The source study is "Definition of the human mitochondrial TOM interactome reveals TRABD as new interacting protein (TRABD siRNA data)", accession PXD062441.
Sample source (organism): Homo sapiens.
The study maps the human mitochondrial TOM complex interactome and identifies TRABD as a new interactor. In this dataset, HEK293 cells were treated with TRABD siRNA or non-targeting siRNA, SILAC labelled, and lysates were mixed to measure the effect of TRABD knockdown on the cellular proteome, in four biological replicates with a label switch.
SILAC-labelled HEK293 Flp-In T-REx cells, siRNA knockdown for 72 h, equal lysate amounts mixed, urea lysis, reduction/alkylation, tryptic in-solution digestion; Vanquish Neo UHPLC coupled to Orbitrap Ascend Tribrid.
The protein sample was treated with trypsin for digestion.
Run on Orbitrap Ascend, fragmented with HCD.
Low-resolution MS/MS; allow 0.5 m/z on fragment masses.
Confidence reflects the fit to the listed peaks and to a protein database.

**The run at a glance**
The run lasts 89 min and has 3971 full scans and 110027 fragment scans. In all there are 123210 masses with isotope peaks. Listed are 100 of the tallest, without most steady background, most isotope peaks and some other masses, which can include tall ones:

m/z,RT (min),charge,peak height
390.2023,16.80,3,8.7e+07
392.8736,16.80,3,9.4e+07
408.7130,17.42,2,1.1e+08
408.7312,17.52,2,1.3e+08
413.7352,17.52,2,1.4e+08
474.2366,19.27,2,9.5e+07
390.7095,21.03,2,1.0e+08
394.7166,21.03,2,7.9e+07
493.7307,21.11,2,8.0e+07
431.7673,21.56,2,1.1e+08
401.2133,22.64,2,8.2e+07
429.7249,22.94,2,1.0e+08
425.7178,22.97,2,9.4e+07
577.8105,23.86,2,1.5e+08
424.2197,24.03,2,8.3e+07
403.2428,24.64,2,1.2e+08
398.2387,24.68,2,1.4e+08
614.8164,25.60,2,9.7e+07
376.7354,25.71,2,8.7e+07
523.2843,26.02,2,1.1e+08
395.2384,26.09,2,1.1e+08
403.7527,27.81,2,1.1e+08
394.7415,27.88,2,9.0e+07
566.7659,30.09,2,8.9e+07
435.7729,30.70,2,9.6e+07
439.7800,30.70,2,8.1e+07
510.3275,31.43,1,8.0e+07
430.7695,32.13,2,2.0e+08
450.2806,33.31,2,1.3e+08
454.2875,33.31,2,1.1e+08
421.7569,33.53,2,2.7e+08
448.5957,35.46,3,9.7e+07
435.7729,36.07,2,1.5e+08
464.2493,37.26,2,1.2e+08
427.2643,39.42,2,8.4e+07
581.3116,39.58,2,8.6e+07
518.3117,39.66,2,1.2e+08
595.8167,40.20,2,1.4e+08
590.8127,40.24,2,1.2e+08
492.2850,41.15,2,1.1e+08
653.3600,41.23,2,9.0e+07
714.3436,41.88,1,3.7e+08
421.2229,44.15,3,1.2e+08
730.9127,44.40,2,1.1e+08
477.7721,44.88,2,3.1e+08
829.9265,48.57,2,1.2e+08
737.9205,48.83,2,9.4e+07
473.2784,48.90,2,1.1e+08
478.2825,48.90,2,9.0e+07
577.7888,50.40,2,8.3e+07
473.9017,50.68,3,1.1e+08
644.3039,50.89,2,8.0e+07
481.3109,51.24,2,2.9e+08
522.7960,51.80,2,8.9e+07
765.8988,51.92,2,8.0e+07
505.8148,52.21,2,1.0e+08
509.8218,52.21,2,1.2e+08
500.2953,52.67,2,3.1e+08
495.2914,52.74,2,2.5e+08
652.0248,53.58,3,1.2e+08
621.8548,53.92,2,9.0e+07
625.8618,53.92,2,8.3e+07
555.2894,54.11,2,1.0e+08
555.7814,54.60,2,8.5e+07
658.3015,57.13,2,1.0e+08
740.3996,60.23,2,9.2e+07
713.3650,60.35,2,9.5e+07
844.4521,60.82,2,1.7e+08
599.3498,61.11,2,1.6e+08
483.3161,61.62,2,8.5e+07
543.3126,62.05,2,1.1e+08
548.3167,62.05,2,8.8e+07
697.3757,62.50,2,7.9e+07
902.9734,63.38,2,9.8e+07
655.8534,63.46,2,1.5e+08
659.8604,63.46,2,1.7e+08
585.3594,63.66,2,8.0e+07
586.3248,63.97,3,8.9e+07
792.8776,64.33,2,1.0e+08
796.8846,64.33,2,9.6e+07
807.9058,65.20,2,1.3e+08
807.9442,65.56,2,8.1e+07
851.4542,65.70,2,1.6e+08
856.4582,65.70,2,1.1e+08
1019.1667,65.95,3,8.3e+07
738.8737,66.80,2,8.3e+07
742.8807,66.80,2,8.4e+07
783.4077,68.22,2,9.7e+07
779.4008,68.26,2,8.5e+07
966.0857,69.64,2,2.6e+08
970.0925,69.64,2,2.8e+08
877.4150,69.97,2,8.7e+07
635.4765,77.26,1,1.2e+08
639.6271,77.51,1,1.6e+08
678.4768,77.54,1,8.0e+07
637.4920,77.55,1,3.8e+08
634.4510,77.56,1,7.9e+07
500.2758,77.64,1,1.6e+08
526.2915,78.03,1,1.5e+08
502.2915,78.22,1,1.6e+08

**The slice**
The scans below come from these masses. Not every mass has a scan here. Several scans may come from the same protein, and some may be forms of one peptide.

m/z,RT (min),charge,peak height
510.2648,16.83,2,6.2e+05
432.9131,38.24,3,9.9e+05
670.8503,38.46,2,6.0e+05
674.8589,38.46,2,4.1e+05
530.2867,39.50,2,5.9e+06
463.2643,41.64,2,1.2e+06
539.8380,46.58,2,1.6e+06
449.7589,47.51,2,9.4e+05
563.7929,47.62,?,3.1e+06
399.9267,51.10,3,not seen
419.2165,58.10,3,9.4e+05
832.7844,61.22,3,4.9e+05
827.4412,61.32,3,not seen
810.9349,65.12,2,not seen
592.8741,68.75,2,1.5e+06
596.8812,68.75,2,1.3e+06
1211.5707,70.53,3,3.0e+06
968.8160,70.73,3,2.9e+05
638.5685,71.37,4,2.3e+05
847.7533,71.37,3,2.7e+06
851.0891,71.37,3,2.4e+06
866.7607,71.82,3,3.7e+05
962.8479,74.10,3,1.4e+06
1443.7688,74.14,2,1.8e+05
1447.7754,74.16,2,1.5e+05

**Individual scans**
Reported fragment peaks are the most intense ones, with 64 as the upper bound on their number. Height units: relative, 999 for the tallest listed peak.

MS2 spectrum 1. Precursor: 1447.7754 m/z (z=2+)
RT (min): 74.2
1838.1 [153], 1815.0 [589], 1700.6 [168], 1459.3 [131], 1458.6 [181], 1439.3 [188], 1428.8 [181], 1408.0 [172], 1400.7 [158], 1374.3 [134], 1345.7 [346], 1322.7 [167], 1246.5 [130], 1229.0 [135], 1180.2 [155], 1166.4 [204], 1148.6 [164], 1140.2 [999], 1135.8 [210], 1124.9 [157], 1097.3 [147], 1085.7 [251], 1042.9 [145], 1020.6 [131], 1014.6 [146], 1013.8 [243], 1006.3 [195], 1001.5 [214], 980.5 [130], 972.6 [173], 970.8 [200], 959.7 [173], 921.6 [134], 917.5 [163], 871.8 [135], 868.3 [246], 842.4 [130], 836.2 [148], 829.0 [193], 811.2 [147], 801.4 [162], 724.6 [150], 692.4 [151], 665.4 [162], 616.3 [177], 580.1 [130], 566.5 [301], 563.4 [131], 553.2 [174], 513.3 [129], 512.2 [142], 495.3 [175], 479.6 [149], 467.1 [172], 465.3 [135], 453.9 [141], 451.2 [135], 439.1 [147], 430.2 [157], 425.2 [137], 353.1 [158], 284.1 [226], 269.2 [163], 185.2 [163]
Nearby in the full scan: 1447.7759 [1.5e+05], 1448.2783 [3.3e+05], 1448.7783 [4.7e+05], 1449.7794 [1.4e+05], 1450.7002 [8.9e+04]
Assigned peaks:
- 495.3: y4
- 566.5: y5
- 665.4: y6
- 1085.7: y9
- 1345.7: y11
- 1458.6: y12
- 1815.0: y15
- 1006.3: y17²⁺
- 1140.2: y20²⁺
- 616.3: b6
- 284.1: b3-H2O
Top candidate: ISTSLNPGNPVNNQIFLQEYVANLLK(+8.01) (highly likely)
Source protein: Exportin-1 (XPO1, O14980)

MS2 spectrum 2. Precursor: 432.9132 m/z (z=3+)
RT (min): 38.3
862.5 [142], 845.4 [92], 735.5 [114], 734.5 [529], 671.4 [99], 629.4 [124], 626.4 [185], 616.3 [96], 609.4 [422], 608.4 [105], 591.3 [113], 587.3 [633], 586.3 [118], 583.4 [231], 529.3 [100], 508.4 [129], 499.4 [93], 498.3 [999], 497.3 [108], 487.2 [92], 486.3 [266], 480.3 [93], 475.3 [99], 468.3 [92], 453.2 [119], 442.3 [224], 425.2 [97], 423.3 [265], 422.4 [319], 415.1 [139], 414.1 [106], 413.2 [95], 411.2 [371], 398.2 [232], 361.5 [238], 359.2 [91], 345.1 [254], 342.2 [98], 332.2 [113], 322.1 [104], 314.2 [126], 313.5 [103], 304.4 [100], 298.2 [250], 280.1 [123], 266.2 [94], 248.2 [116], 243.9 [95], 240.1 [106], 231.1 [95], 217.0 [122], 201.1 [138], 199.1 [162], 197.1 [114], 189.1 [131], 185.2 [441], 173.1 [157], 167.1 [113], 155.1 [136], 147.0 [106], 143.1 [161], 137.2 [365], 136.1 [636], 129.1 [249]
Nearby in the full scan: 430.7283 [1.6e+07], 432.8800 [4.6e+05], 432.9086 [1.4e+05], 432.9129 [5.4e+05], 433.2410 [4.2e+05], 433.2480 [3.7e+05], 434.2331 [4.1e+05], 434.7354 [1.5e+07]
Assigned peaks:
- 185.2: y1
- 298.2: y2
- 411.2: y3
- 498.3: y4
- 626.4: y5
- 314.2: y5²⁺
- 508.4: b4
- 671.4: b5
- 167.1: y1-H2O
- 480.3: y4-H2O or a4
- 136.1: imm Y
- 499.4: y4+i
Top candidate: LK(+8.01)EEYQSLIR(+10.01) (almost certain)
Source protein: Ubiquitin-fold modifier-conjugating enzyme 1 (UFC1, Q9Y3C8)

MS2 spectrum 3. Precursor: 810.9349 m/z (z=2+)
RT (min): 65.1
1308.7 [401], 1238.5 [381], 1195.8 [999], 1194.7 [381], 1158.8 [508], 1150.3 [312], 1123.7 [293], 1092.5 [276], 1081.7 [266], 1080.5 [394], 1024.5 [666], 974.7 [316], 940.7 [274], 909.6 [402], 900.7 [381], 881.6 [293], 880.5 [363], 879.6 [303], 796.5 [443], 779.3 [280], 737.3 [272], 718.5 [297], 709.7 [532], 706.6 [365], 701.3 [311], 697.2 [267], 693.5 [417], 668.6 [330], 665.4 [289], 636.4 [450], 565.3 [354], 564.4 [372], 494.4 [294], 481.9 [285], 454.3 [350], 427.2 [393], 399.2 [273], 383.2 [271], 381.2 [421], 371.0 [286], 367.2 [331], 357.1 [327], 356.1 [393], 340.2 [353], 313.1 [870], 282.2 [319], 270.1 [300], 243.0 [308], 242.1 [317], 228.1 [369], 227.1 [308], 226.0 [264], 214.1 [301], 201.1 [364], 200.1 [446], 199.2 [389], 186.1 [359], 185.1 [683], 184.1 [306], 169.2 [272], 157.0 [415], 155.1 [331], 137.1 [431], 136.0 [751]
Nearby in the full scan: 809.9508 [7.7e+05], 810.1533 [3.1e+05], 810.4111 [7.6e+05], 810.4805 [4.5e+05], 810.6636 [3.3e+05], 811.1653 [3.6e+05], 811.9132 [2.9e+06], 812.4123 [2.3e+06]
Assigned peaks:
- 185.1: y1
- 282.2: y2
- 636.4: y6
- 796.5: y7
- 399.2: y7²⁺
- 909.6: y8
- 1024.5: y9
- 1123.7: y10
- 1238.5: y11
- 157.0: b2
- 270.1: b3
- 383.2: b4
- 779.3: y7-NH3
- 242.1: a3
Top candidate: VGILDVDLC(+57.02)GPSIPR(+10.01) (almost certain)
Source protein: Cytosolic Fe-S cluster assembly factor NUBP2 (NUBP2, Q9Y5Y2)

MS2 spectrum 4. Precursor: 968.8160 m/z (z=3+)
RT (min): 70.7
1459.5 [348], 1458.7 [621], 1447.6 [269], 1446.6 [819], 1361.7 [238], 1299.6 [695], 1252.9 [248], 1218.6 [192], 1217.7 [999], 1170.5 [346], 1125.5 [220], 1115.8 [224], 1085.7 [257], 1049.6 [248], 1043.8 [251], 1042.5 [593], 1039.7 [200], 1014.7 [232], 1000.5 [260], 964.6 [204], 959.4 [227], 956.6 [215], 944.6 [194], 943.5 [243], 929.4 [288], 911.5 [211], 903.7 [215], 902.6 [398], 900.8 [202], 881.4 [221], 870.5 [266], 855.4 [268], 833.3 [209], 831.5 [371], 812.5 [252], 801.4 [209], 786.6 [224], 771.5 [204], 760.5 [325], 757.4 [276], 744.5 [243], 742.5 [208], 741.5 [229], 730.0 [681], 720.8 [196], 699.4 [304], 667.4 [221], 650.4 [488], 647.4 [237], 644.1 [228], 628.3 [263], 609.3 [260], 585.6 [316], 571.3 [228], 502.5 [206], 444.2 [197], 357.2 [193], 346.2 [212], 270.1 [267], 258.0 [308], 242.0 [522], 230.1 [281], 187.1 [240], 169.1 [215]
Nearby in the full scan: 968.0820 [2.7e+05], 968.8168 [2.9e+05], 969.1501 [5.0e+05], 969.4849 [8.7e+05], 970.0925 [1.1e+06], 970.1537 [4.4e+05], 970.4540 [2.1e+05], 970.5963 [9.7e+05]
Assigned peaks:
- 346.2: y3
- 647.4: y6
- 760.5: y7
- 831.5: y8
- 902.6: y9
- 1049.6: y10
- 1217.7: y12
- 609.3: y12²⁺
- 1361.7: y14
- 1458.7: y15
- 730.0: y15²⁺
- 667.4: b6
- 929.4: b8
- 1042.5: b9
- 1170.5: b10
- 585.6: b10²⁺
- 1299.6: b11
- 650.4: b11²⁺
- 1446.6: b12
- 187.1: a2
- 903.7: y9+i
- 1218.6: y12+i
- 1447.6: b12+i
Top candidate: TLEEGHDFIQEFPGSPAFAALTSIAQK (almost certain)
Source protein: Cytosolic Fe-S cluster assembly factor NUBP2 (NUBP2, Q9Y5Y2)

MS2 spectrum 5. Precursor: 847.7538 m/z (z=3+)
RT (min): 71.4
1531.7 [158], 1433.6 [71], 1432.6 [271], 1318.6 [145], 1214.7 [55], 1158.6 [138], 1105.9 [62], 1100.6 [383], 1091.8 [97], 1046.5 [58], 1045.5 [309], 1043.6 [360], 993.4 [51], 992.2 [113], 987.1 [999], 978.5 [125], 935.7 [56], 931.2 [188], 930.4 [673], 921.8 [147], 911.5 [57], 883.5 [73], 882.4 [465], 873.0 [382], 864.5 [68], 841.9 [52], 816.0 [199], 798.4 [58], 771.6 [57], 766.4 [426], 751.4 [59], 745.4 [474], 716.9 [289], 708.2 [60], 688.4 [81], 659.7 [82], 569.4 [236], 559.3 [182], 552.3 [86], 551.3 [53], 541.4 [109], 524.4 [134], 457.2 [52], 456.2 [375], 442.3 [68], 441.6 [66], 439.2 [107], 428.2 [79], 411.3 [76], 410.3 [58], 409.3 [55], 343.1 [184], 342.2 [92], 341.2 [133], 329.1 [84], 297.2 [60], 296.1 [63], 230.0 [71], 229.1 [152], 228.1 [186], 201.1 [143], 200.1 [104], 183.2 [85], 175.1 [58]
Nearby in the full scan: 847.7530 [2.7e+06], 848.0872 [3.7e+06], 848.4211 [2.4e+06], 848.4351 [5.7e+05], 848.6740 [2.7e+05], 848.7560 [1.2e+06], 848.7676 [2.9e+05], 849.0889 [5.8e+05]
Assigned peaks:
- 175.1: y1
- 559.3: y5
- 688.4: y6
- 745.4: y7
- 882.4: y8
- 1045.5: y9
- 1158.6: y10
- 1318.6: y11
- 659.7: y11²⁺
- 1432.6: y12
- 716.9: y12²⁺
- 1531.7: y13
- 766.4: y13²⁺
- 816.0: y14²⁺
- 873.0: y15²⁺
- 930.4: y16²⁺
- 987.1: y17²⁺
- 1043.6: y18²⁺
- 1100.6: y19²⁺
- 1214.7: y21²⁺
- 456.2: b4
- 569.4: b5
- 911.5: b8
- 992.2: b17²⁺
- 439.2: b4-NH3
- 551.3: b5-H2O
- 552.3: b5-NH3
- 201.1: a2
- 428.2: a4
- 541.4: a5 or y5-H2O
- 841.9: prec-H2O³⁺
- 457.2: b4+i
- 1046.5: y9+i
- 1433.6: y12+i
Top candidate: LDINLLDNVVNC(+57.02)LYHGEGAQQR (almost certain)
Source protein: Exportin-1 (XPO1, O14980)

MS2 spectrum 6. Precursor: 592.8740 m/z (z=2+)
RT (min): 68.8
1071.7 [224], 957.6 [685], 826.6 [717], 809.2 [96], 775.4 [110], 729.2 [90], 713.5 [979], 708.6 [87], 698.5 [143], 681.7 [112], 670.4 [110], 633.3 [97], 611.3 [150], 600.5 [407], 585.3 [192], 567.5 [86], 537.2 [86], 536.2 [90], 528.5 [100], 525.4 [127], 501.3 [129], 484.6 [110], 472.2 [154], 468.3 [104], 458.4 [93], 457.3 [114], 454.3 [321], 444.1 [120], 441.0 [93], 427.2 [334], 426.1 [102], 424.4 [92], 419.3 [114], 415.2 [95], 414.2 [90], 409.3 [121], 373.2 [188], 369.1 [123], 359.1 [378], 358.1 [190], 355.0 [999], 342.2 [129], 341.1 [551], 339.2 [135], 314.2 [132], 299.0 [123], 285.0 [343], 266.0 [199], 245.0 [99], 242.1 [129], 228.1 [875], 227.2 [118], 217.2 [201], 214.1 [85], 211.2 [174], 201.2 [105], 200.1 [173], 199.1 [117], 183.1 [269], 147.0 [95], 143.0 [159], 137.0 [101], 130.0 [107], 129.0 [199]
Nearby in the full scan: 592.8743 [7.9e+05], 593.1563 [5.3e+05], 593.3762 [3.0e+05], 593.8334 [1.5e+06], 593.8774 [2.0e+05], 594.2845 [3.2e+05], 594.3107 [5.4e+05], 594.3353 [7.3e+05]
Assigned peaks:
- 147.0: y1
- 373.2: y3
- 501.3: y4
- 600.5: y5
- 713.5: y6
- 826.6: y7
- 957.6: y8
- 1071.7: y9
- 228.1: b2
- 359.1: b3
- 472.2: b4
- 585.3: b5
- 129.0: y1-H2O
- 211.2: b2-NH3
- 341.1: b3-H2O
- 454.3: b4-H2O
- 200.1: a2
Top candidate: LNMILVQILK (almost certain)
Source protein: Exportin-1 (XPO1, O14980)

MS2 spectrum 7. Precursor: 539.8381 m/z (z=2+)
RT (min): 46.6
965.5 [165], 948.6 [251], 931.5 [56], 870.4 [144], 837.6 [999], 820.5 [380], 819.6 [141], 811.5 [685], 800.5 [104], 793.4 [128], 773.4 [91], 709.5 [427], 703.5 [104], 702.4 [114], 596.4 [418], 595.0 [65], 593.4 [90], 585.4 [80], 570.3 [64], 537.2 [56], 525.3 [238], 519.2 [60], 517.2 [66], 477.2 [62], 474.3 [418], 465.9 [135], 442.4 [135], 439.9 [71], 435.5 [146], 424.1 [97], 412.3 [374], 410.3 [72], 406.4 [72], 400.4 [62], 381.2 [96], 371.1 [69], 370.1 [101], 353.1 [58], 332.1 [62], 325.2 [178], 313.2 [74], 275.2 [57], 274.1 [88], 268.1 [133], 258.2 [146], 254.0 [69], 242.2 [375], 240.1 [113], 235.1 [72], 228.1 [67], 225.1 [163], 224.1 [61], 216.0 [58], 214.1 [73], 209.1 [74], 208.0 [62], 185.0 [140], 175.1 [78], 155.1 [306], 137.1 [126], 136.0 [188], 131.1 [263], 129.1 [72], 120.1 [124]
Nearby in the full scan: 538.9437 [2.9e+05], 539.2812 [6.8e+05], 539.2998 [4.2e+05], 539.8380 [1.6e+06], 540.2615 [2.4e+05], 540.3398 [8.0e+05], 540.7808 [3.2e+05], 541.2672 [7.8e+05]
Assigned peaks:
- 155.1: y1
- 268.1: y2
- 325.2: y3
- 412.3: y4
- 525.3: y5
- 596.4: y6
- 709.5: y7
- 837.6: y8
- 965.5: y9
- 242.2: b2
- 370.1: b3
- 811.5: b8
- 819.6: y8-H2O
- 820.5: y8-NH3
- 948.6: y9-NH3
- 474.3: y9-H2O²⁺
- 224.1: b2-H2O
- 225.1: b2-NH3
- 353.1: b3-NH3
- 537.2: b5-NH3
- 793.4: b8-H2O
- 214.1: a2
Top candidate: IQQLAISGLK(+8.01) (almost certain)
Source protein: AP-3 complex subunit mu-1 (AP3M1, Q9Y2T2) (or a close relative)

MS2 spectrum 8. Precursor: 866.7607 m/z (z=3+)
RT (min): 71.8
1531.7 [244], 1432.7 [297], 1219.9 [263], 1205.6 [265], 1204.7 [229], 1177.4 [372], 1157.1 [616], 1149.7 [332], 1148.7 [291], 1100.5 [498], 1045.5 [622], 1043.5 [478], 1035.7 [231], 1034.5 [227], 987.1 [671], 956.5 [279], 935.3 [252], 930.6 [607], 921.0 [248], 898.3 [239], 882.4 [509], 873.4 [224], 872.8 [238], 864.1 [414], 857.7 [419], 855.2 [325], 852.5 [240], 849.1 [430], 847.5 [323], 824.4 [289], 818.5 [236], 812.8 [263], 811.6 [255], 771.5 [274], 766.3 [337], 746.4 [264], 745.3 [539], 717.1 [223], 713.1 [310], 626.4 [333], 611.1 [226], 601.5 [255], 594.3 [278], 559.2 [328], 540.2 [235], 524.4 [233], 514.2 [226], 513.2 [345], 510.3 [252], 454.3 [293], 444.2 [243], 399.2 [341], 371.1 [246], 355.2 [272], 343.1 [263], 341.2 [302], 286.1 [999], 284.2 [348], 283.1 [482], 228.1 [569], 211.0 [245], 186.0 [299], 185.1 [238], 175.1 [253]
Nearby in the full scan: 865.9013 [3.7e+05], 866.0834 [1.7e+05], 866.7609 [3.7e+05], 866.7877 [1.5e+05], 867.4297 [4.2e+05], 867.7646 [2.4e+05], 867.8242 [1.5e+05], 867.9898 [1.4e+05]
Relative to scan 5, the neutral mass is about 57.02 Da heavier. Recurring here: that scan's y12²⁺, y13, y13²⁺, y15²⁺, y16²⁺, y17²⁺, y18²⁺ and y19²⁺. Shifted by that mass: that scan's b4 to 513.2, b5 to 626.4.
Assigned peaks:
- 175.1: y1
- 559.2: y5
- 745.3: y7
- 882.4: y8
- 1045.5: y9
- 1432.7: y12
- 717.1: y12²⁺
- 1531.7: y13
- 766.3: y13²⁺
- 872.8: y15²⁺
- 930.6: y16²⁺
- 987.1: y17²⁺
- 1043.5: y18²⁺
- 1100.5: y19²⁺
- 1157.1: y20²⁺
- 286.1: b2
- 399.2: b3
- 513.2: b4
- 626.4: b5
- 956.5: b16²⁺
- 1034.5: y18-H2O²⁺
- 1205.6: y21-H2O²⁺
- 371.1: a3
- 1148.7: b20²⁺ or b10-H2O
- 746.4: y7+i
Top candidate: (+57.02)-LDINLLDNVVNC(+57.02)LYHGEGAQQR (about even) / LD(+57.02)INLLDNVVNC(+57.02)LYHGEGAQQR (less likely)
Positional isomers that this scan does not fully resolve.
Source protein: Exportin-1 (XPO1, O14980), if the peptide is right

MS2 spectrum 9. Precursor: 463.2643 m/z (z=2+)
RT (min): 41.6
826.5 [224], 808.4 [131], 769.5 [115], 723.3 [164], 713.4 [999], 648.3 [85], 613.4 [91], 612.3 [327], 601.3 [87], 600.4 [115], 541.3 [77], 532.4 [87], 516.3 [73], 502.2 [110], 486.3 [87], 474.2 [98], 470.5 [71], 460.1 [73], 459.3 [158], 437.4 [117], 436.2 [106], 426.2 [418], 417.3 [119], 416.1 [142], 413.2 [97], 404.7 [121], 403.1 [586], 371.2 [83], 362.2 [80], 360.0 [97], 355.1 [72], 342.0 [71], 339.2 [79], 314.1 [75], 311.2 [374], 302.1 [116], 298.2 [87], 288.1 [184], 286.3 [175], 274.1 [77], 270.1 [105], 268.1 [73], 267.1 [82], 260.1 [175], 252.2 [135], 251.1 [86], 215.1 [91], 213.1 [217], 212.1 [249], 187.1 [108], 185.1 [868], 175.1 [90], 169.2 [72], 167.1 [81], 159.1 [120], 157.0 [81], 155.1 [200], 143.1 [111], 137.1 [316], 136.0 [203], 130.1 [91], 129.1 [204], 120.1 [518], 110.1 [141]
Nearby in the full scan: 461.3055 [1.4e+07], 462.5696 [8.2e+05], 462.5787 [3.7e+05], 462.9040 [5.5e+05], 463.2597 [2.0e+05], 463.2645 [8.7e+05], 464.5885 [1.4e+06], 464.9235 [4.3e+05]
Assigned peaks:
- 155.1: y1
- 212.1: y2
- 311.2: y3
- 426.2: y4
- 612.3: y5
- 713.4: y6
- 826.5: y7
- 314.1: b3
- 137.1: y1-H2O
- 808.4: y7-H2O
- 185.1: a2
- 286.3: a3
- 159.1: imm W
- 613.4: y5+i
Top candidate: VLTWDVGK(+8.01) (almost certain)
Source protein: AP-3 complex subunit mu-1 (AP3M1, Q9Y2T2)

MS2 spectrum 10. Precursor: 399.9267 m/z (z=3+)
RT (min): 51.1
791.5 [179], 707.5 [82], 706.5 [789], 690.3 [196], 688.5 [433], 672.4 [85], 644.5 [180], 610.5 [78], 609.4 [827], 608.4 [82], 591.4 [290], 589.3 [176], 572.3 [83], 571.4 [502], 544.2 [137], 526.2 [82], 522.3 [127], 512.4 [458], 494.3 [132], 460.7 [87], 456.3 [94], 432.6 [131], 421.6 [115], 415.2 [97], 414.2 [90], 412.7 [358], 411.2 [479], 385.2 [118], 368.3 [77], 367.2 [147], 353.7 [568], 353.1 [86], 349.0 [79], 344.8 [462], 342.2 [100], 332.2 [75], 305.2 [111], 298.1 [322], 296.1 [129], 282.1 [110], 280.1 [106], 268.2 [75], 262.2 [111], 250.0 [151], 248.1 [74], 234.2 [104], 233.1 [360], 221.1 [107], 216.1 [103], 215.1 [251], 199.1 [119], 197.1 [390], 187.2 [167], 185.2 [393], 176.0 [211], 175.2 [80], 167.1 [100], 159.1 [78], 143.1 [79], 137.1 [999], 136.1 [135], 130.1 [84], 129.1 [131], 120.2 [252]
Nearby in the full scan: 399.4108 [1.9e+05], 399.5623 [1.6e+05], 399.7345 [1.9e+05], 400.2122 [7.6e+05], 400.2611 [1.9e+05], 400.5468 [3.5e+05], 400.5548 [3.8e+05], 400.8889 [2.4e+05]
Assigned peaks:
- 185.2: y1
- 298.1: y2
- 411.2: y3
- 512.4: y4
- 609.4: y5
- 305.2: y5²⁺
- 706.5: y6
- 353.7: y6²⁺
- 589.3: b5
- 167.1: y1-H2O
- 494.3: y4-H2O
- 215.1: a2
- 610.5: y5+i
- 707.5: y6+i
Top candidate: ELIK(+8.01)PPTILR(+10.01) (almost certain)
Source protein: AP-3 complex subunit mu-1 (AP3M1, Q9Y2T2) (or a close relative)

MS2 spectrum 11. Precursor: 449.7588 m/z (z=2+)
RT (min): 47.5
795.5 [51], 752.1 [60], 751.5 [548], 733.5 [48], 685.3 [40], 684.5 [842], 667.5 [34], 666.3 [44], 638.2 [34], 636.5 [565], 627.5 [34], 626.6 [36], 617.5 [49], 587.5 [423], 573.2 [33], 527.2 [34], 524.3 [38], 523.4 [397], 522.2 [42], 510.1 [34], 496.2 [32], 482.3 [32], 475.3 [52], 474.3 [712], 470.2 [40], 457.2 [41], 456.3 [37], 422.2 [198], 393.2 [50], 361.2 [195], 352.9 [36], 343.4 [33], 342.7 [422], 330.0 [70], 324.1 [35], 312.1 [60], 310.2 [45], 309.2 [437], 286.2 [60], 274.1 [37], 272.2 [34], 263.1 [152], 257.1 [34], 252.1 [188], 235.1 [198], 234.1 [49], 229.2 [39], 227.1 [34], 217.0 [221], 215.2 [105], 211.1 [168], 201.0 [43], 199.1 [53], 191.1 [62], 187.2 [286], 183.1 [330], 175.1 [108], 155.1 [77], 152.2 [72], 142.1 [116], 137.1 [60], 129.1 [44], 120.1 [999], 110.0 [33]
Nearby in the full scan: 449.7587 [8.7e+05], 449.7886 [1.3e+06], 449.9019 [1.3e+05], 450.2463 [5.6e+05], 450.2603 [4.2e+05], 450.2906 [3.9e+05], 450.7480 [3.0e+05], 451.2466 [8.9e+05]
Assigned peaks:
- 155.1: y1
- 252.1: y2
- 309.2: y3
- 422.2: y4
- 523.4: y5
- 636.5: y6
- 751.5: y7
- 263.1: b2
- 137.1: y1-H2O
- 234.1: y2-H2O
- 733.5: y7-H2O
- 235.1: a2
- 524.3: y5+i
Top candidate: FDITIGPK(+8.01) (almost certain)
Source protein: AP-3 complex subunit mu-1 (AP3M1, Q9Y2T2)

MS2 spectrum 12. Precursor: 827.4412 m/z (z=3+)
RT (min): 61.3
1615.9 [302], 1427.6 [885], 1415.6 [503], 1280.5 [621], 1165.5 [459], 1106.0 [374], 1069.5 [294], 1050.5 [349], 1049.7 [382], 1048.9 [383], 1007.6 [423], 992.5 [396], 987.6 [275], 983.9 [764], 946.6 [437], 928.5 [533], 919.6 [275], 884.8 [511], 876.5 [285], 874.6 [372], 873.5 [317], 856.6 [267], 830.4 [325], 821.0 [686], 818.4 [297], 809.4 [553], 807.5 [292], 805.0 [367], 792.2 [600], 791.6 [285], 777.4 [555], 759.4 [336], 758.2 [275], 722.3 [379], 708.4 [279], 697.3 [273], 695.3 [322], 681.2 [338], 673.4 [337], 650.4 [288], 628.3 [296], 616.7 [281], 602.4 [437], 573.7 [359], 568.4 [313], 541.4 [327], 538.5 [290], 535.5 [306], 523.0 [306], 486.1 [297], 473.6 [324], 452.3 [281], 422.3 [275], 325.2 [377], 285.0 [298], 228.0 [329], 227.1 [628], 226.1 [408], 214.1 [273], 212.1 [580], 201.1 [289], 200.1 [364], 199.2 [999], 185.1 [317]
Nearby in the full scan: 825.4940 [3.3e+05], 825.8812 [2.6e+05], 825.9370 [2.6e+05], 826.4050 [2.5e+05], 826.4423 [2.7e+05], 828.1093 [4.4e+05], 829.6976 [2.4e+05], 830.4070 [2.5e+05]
Assigned peaks:
- 422.3: y3
- 535.5: y4
- 325.2: y5²⁺
- 946.6: y8
- 1415.6: y12
- 708.4: y12²⁺
- 821.0: y14²⁺
- 856.6: y15²⁺
- 884.8: y16²⁺
- 928.5: y17²⁺
- 992.5: y18²⁺
- 1048.9: y19²⁺
- 1106.0: y20²⁺
- 807.5: b16-H2O²⁺
- 919.6: b10-H2O or y17-H2O²⁺
Top candidate: GLVNLQSGAPKPEENPSLNIQFK (almost certain)
Source protein: AP-3 complex subunit mu-1 (AP3M1, Q9Y2T2)

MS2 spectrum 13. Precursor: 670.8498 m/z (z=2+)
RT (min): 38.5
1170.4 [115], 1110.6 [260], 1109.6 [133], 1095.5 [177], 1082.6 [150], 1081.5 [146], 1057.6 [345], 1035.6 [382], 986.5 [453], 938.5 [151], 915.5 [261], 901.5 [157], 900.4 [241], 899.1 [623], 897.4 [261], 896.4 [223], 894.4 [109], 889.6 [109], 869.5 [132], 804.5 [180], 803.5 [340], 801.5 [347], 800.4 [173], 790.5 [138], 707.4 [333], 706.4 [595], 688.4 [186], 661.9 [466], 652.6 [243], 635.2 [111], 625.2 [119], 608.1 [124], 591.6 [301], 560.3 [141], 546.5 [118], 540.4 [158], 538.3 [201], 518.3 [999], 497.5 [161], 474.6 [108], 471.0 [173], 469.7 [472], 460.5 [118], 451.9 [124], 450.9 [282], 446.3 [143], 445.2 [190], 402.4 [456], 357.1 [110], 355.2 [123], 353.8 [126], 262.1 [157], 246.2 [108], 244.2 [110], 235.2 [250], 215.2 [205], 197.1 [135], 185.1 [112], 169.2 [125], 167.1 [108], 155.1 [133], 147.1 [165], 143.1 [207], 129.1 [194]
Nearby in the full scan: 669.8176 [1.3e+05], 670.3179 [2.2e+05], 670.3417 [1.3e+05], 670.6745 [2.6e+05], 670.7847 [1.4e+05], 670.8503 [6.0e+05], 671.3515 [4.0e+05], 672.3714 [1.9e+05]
Assigned peaks:
- 147.1: y1
- 246.2: y2
- 445.2: y4
- 560.3: y5
- 688.4: y6
- 801.5: y7
- 938.5: y8
- 469.7: y8²⁺
- 1035.6: y9
- 518.3: y9²⁺
- 540.4: b5
- 896.4: b8
- 1095.5: b10
- 129.1: y1-H2O
- 661.9: prec-H2O²⁺
Top candidate: SAFPHLQDAQVK (almost certain)
Source protein: Exportin-1 (XPO1, O14980)

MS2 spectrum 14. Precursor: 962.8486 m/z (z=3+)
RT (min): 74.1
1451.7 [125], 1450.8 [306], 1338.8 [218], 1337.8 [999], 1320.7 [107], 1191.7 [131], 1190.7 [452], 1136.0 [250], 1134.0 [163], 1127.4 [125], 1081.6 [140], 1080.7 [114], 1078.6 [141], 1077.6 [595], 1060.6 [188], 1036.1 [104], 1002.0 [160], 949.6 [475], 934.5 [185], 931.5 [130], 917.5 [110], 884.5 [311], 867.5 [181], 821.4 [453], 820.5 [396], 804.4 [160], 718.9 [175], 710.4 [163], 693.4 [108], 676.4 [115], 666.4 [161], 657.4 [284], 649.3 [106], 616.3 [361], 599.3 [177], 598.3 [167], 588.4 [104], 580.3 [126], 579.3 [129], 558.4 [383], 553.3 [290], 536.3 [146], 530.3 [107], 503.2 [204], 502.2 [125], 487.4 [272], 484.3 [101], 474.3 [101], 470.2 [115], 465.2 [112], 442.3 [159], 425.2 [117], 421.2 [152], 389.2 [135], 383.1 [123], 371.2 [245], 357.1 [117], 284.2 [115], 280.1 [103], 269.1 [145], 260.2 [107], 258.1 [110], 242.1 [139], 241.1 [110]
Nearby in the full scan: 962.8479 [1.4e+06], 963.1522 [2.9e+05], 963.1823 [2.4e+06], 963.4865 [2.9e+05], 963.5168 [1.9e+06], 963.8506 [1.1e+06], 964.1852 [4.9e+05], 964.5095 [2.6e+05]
Relative to scan 1, the neutral mass is about 8.01 Da lighter. The peaks in common include scan 1's b6. Moved by the same mass: that scan's y4 to 487.4, y5 to 558.4, y6 to 657.4, y9 to 1077.6, y11 to 1337.8.
Assigned peaks:
- 260.2: y2
- 487.4: y4
- 558.4: y5
- 657.4: y6
- 820.5: y7
- 949.6: y8
- 1077.6: y9
- 1190.7: y10
- 1337.8: y11
- 1450.8: y12
- 1002.0: y17²⁺
- 1136.0: y20²⁺
- 389.2: b4
- 502.2: b5
- 616.3: b6
- 884.5: b9
- 1080.7: b11
- 718.9: b14²⁺
- 931.5: y8-H2O
- 1060.6: y9-NH3
- 1320.7: y11-NH3
- 284.2: b3-H2O
- 371.2: b4-H2O
- 484.3: b5-H2O
- 598.3: b6-H2O
- 599.3: b6-NH3
- 867.5: b9-NH3
- 474.3: a5
- 1078.6: y9+i
- 1191.7: y10+i
- 1338.8: y11+i
- 1451.7: y12+i
Top candidate: ISTSLNPGNPVNNQIFLQEYVANLLK (almost certain)
Source protein: Exportin-1 (XPO1, O14980)

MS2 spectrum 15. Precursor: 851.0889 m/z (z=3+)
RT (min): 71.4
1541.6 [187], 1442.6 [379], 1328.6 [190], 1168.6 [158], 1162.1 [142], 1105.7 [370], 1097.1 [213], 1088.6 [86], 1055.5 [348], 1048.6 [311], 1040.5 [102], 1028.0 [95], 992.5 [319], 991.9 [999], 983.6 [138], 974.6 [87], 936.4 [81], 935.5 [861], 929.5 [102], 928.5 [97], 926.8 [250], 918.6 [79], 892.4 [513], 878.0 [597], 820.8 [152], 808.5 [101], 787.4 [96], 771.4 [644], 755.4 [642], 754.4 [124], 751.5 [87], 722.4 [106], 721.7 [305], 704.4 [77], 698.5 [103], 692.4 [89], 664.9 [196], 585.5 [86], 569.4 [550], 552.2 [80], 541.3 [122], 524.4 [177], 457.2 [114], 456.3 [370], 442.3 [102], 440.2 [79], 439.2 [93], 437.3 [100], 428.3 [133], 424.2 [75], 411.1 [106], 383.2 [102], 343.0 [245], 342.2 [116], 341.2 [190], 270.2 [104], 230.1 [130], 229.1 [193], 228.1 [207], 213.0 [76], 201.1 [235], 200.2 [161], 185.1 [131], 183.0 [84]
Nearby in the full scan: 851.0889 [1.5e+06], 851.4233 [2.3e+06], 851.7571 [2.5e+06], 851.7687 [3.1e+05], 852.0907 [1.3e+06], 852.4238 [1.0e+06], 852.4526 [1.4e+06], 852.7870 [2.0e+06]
Relative to scan 5, the neutral mass is about 10.01 Da heavier. Recurring here: that scan's b4. Shifted by that mass: that scan's y1 to 185.1, y6 to 698.5, y7 to 755.4, y8 to 892.4, y9 to 1055.5.
Assigned peaks:
- 185.1: y1
- 698.5: y6
- 755.4: y7
- 892.4: y8
- 1055.5: y9
- 1168.6: y10
- 1328.6: y11
- 664.9: y11²⁺
- 1442.6: y12
- 721.7: y12²⁺
- 1541.6: y13
- 771.4: y13²⁺
- 820.8: y14²⁺
- 878.0: y15²⁺
- 935.5: y16²⁺
- 1048.6: y18²⁺
- 1105.7: y19²⁺
- 1162.1: y20²⁺
- 456.3: b4
- 692.4: b12²⁺
- 424.2: y3-NH3
- 439.2: b4-NH3
- 918.6: b16-H2O²⁺
- 201.1: a2
- 428.3: a4
- 569.4: b5 or y5
- 991.9: y17²⁺ or b17²⁺
- 457.2: b4+i
Top candidate: LDINLLDNVVNC(+57.02)LYHGEGAQQR(+10.01) (almost certain)
Source protein: Exportin-1 (XPO1, O14980)

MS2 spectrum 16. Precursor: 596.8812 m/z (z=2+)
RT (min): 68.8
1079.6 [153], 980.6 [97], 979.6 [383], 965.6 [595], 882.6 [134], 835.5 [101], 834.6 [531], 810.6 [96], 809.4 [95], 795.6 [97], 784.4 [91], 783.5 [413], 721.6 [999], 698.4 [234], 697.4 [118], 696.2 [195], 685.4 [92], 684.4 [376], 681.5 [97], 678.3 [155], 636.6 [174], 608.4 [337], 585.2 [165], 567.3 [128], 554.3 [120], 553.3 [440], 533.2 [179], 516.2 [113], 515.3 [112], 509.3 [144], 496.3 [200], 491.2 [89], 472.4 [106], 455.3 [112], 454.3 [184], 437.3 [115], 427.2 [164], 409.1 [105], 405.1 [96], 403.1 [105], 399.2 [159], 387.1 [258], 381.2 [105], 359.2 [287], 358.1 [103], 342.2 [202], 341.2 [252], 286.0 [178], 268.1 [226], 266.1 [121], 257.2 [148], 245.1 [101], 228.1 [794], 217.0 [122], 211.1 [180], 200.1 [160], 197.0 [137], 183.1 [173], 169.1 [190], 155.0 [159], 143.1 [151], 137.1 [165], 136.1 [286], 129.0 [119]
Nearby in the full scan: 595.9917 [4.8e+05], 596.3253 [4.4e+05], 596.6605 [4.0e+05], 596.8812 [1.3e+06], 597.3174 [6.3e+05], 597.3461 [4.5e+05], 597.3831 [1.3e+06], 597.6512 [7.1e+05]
Against scan 6, this peptide measures about 8.01 Da heavier. The peaks in common include that scan's b2, b3, b4 and b5. Shifted by that mass: scan 6's y1 to 155.0, y3 to 381.2, y4 to 509.3, y5 to 608.4, y6 to 721.6.
Assigned peaks:
- 155.0: y1
- 268.1: y2
- 381.2: y3
- 509.3: y4
- 608.4: y5
- 721.6: y6
- 834.6: y7
- 965.6: y8
- 1079.6: y9
- 228.1: b2
- 359.2: b3
- 472.4: b4
- 585.2: b5
- 684.4: b6
- 491.2: y4-H2O
- 211.1: b2-NH3
- 341.2: b3-H2O
- 454.3: b4-H2O
- 567.3: b5-H2O
- 200.1: a2
- 685.4: b6+i
- 835.5: y7+i
Top candidate: LNMILVQILK(+8.01) (almost certain)
Source protein: Exportin-1 (XPO1, O14980)

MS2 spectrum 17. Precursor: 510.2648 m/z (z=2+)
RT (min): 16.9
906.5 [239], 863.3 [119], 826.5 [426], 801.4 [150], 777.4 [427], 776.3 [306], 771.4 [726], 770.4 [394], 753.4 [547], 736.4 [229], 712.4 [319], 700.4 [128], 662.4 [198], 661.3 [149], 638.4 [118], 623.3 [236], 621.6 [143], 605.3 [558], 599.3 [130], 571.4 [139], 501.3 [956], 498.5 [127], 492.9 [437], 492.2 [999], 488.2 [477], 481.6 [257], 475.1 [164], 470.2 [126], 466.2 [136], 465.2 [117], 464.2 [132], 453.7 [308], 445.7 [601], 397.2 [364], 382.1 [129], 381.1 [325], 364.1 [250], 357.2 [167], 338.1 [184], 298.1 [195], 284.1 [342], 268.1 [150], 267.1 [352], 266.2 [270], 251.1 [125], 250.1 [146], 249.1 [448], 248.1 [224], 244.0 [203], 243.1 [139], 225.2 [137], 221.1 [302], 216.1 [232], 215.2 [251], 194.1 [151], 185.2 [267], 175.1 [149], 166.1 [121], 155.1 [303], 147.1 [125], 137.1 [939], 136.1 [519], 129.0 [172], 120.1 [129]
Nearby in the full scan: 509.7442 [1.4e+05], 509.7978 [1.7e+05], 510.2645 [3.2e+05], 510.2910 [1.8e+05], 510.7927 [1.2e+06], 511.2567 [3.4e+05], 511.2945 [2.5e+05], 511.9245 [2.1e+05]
Assigned peaks:
- 155.1: y1
- 284.1: y2
- 397.2: y3
- 638.4: y5
- 753.4: y6
- 445.7: y7²⁺
- 267.1: b2
- 623.3: b5
- 137.1: y1-H2O
- 266.2: y2-H2O
- 249.1: b2-H2O
- 364.1: b3-H2O
- 492.2: b4-H2O
- 605.3: b5-H2O
- 736.4: b6 or y6-NH3
- 501.3: prec-H2O²⁺
Top candidate: EHDQLIEK(+8.01) (almost certain)
Source protein: Exportin-1 (XPO1, O14980)

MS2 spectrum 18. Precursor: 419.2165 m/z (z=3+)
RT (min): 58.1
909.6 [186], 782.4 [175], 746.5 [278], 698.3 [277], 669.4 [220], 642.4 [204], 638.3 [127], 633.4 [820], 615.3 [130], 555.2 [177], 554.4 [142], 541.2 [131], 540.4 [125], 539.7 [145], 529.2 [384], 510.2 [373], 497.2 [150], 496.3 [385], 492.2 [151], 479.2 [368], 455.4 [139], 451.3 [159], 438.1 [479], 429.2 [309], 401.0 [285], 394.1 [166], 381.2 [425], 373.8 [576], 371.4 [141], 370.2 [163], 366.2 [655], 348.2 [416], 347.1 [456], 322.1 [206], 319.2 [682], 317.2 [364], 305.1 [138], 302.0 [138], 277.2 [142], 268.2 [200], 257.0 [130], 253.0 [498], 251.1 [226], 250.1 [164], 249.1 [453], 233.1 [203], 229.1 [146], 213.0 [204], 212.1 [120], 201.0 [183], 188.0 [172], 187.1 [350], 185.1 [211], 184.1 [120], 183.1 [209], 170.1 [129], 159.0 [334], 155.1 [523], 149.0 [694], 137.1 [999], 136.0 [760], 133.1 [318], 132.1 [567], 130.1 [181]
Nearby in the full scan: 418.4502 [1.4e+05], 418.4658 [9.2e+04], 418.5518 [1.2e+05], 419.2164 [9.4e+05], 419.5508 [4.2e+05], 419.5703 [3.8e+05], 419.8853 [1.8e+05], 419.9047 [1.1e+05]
Assigned peaks:
- 155.1: y1
- 268.2: y2
- 496.3: y4
- 249.1: y4²⁺
- 633.4: y5
- 317.2: y5²⁺
- 212.1: y5³⁺
- 746.5: y6
- 373.8: y6²⁺
- 909.6: y7
- 455.4: y7²⁺
- 366.2: y8³⁺
- 347.1: b2
- 510.2: b3
- 438.1: b6²⁺
- 137.1: y1-H2O
- 251.1: y2-NH3
- 615.3: y5-H2O
- 492.2: b3-H2O
- 319.2: a2
- 136.0: imm Y
- 159.0: imm W
- 497.2: y4+i
Top candidate: C(+57.02)WYIHDLLK(+8.01) (almost certain)
Source protein: Ubiquitin-fold modifier-conjugating enzyme 1 (UFC1, Q9Y3C8)

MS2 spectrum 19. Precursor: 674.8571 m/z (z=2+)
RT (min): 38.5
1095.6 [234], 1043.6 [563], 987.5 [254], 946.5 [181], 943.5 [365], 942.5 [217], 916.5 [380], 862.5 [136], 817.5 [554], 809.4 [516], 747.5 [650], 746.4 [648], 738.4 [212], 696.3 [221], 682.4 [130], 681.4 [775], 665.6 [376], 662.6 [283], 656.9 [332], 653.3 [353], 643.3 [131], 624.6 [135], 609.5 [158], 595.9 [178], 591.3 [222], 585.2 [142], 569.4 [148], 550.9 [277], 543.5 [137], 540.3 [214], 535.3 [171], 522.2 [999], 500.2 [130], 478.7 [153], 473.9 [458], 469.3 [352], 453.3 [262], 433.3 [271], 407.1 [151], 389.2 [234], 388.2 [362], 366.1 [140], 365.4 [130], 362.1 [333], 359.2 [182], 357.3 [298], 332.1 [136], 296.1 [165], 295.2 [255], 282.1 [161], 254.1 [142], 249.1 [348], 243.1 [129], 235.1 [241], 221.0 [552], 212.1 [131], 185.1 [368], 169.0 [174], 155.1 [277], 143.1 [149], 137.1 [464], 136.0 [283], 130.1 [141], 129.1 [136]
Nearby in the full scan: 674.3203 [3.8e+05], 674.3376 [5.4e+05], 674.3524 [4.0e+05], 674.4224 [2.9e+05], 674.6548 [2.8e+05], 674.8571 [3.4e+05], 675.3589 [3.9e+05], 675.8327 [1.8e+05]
Compared with scan 13, the neutral mass is about 8.01 Da heavier. The peaks in common include that scan's b5 and b10. Moved by the same mass: scan 13's y1 to 155.1, y2 to 254.1, y4 to 453.3, y6 to 696.3, y7 to 809.4.
Assigned peaks:
- 155.1: y1
- 254.1: y2
- 453.3: y4
- 696.3: y6
- 809.4: y7
- 946.5: y8
- 473.9: y8²⁺
- 1043.6: y9
- 595.9: y10²⁺
- 540.3: b5
- 653.3: b6
- 1095.6: b10
- 137.1: y1-H2O
- 522.2: b5-H2O or y9²⁺
- 665.6: prec-H2O²⁺
Top candidate: SAFPHLQDAQVK(+8.01) (almost certain)
Source protein: Exportin-1 (XPO1, O14980)

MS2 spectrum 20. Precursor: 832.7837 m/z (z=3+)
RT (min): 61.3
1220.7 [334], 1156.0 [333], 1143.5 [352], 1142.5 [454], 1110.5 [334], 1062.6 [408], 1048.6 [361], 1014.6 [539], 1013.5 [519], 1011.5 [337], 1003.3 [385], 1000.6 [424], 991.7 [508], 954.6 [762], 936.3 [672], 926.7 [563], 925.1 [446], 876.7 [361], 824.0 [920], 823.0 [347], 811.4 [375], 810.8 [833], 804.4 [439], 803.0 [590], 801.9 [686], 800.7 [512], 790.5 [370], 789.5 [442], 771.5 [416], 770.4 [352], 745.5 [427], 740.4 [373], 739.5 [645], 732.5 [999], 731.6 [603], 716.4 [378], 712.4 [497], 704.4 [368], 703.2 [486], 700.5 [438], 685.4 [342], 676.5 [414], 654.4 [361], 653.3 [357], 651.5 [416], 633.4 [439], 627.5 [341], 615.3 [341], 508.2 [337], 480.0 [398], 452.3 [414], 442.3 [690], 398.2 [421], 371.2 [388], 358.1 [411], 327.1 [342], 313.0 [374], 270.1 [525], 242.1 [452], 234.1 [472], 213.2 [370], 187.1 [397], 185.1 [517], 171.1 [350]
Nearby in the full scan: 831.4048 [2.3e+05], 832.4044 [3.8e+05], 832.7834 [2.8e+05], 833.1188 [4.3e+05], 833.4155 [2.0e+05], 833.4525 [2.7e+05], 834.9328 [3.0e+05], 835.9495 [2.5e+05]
Assigned peaks: none made
Top candidate: unidentified

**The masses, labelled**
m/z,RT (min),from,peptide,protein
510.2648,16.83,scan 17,EHDQLIEK(+8.01),XPO1
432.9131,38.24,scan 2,LK(+8.01)EEYQSLIR(+10.01),UFC1
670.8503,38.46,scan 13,SAFPHLQDAQVK,XPO1
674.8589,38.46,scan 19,SAFPHLQDAQVK(+8.01),XPO1
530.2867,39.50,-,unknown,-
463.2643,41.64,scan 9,VLTWDVGK(+8.01),AP3M1
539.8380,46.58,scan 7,IQQLAISGLK(+8.01),AP3M1 (or a close relative)
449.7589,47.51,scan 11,FDITIGPK(+8.01),AP3M1
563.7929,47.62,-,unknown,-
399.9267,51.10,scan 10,ELIK(+8.01)PPTILR(+10.01),AP3M1 (or a close relative)
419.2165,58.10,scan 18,C(+57.02)WYIHDLLK(+8.01),UFC1
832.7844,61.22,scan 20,unknown,-
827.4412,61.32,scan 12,GLVNLQSGAPKPEENPSLNIQFK,AP3M1
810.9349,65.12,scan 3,VGILDVDLC(+57.02)GPSIPR(+10.01),NUBP2
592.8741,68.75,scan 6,LNMILVQILK,XPO1
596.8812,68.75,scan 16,LNMILVQILK(+8.01),XPO1
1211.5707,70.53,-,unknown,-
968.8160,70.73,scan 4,TLEEGHDFIQEFPGSPAFAALTSIAQK,NUBP2
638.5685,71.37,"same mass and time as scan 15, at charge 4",LDINLLDNVVNC(+57.02)LYHGEGAQQR(+10.01),XPO1
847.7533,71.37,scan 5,LDINLLDNVVNC(+57.02)LYHGEGAQQR,XPO1
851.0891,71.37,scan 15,LDINLLDNVVNC(+57.02)LYHGEGAQQR(+10.01),XPO1
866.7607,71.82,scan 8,(+57.02)-LDINLLDNVVNC(+57.02)LYHGEGAQQR (uncertain),"XPO1, if the peptide is right"
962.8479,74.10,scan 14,ISTSLNPGNPVNNQIFLQEYVANLLK,XPO1
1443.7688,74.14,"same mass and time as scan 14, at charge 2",ISTSLNPGNPVNNQIFLQEYVANLLK,XPO1
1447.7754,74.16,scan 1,ISTSLNPGNPVNNQIFLQEYVANLLK(+8.01),XPO1

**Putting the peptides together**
- Scans 1, 5, 6, 13, 14, 15, 16, 17 and 19: 5 peptides of Exportin-1 (XPO1, O14980). These scans cover residues 23-44, 130-139, 332-339 and 958-995 of its 1071 residues. Scan 8 may belong here too.
- Scans 2 and 18: 2 peptides of Ubiquitin-fold modifier-conjugating enzyme 1 (UFC1, Q9Y3C8). These scans cover residues 32-41 and 69-77 of its 167 residues.
- Scans 3 and 4: 2 peptides of Cytosolic Fe-S cluster assembly factor NUBP2 (NUBP2, Q9Y5Y2). These scans cover residues 46-60 and 235-261 of its 271 residues.
- Scans 7, 9, 10, 11 and 12: 5 peptides of AP-3 complex subunit mu-1 (AP3M1, Q9Y2T2). These scans cover residues 132-141, 291-298, 338-345 and 356-388 of its 418 residues. 2 of the peptides could also come from a close relative.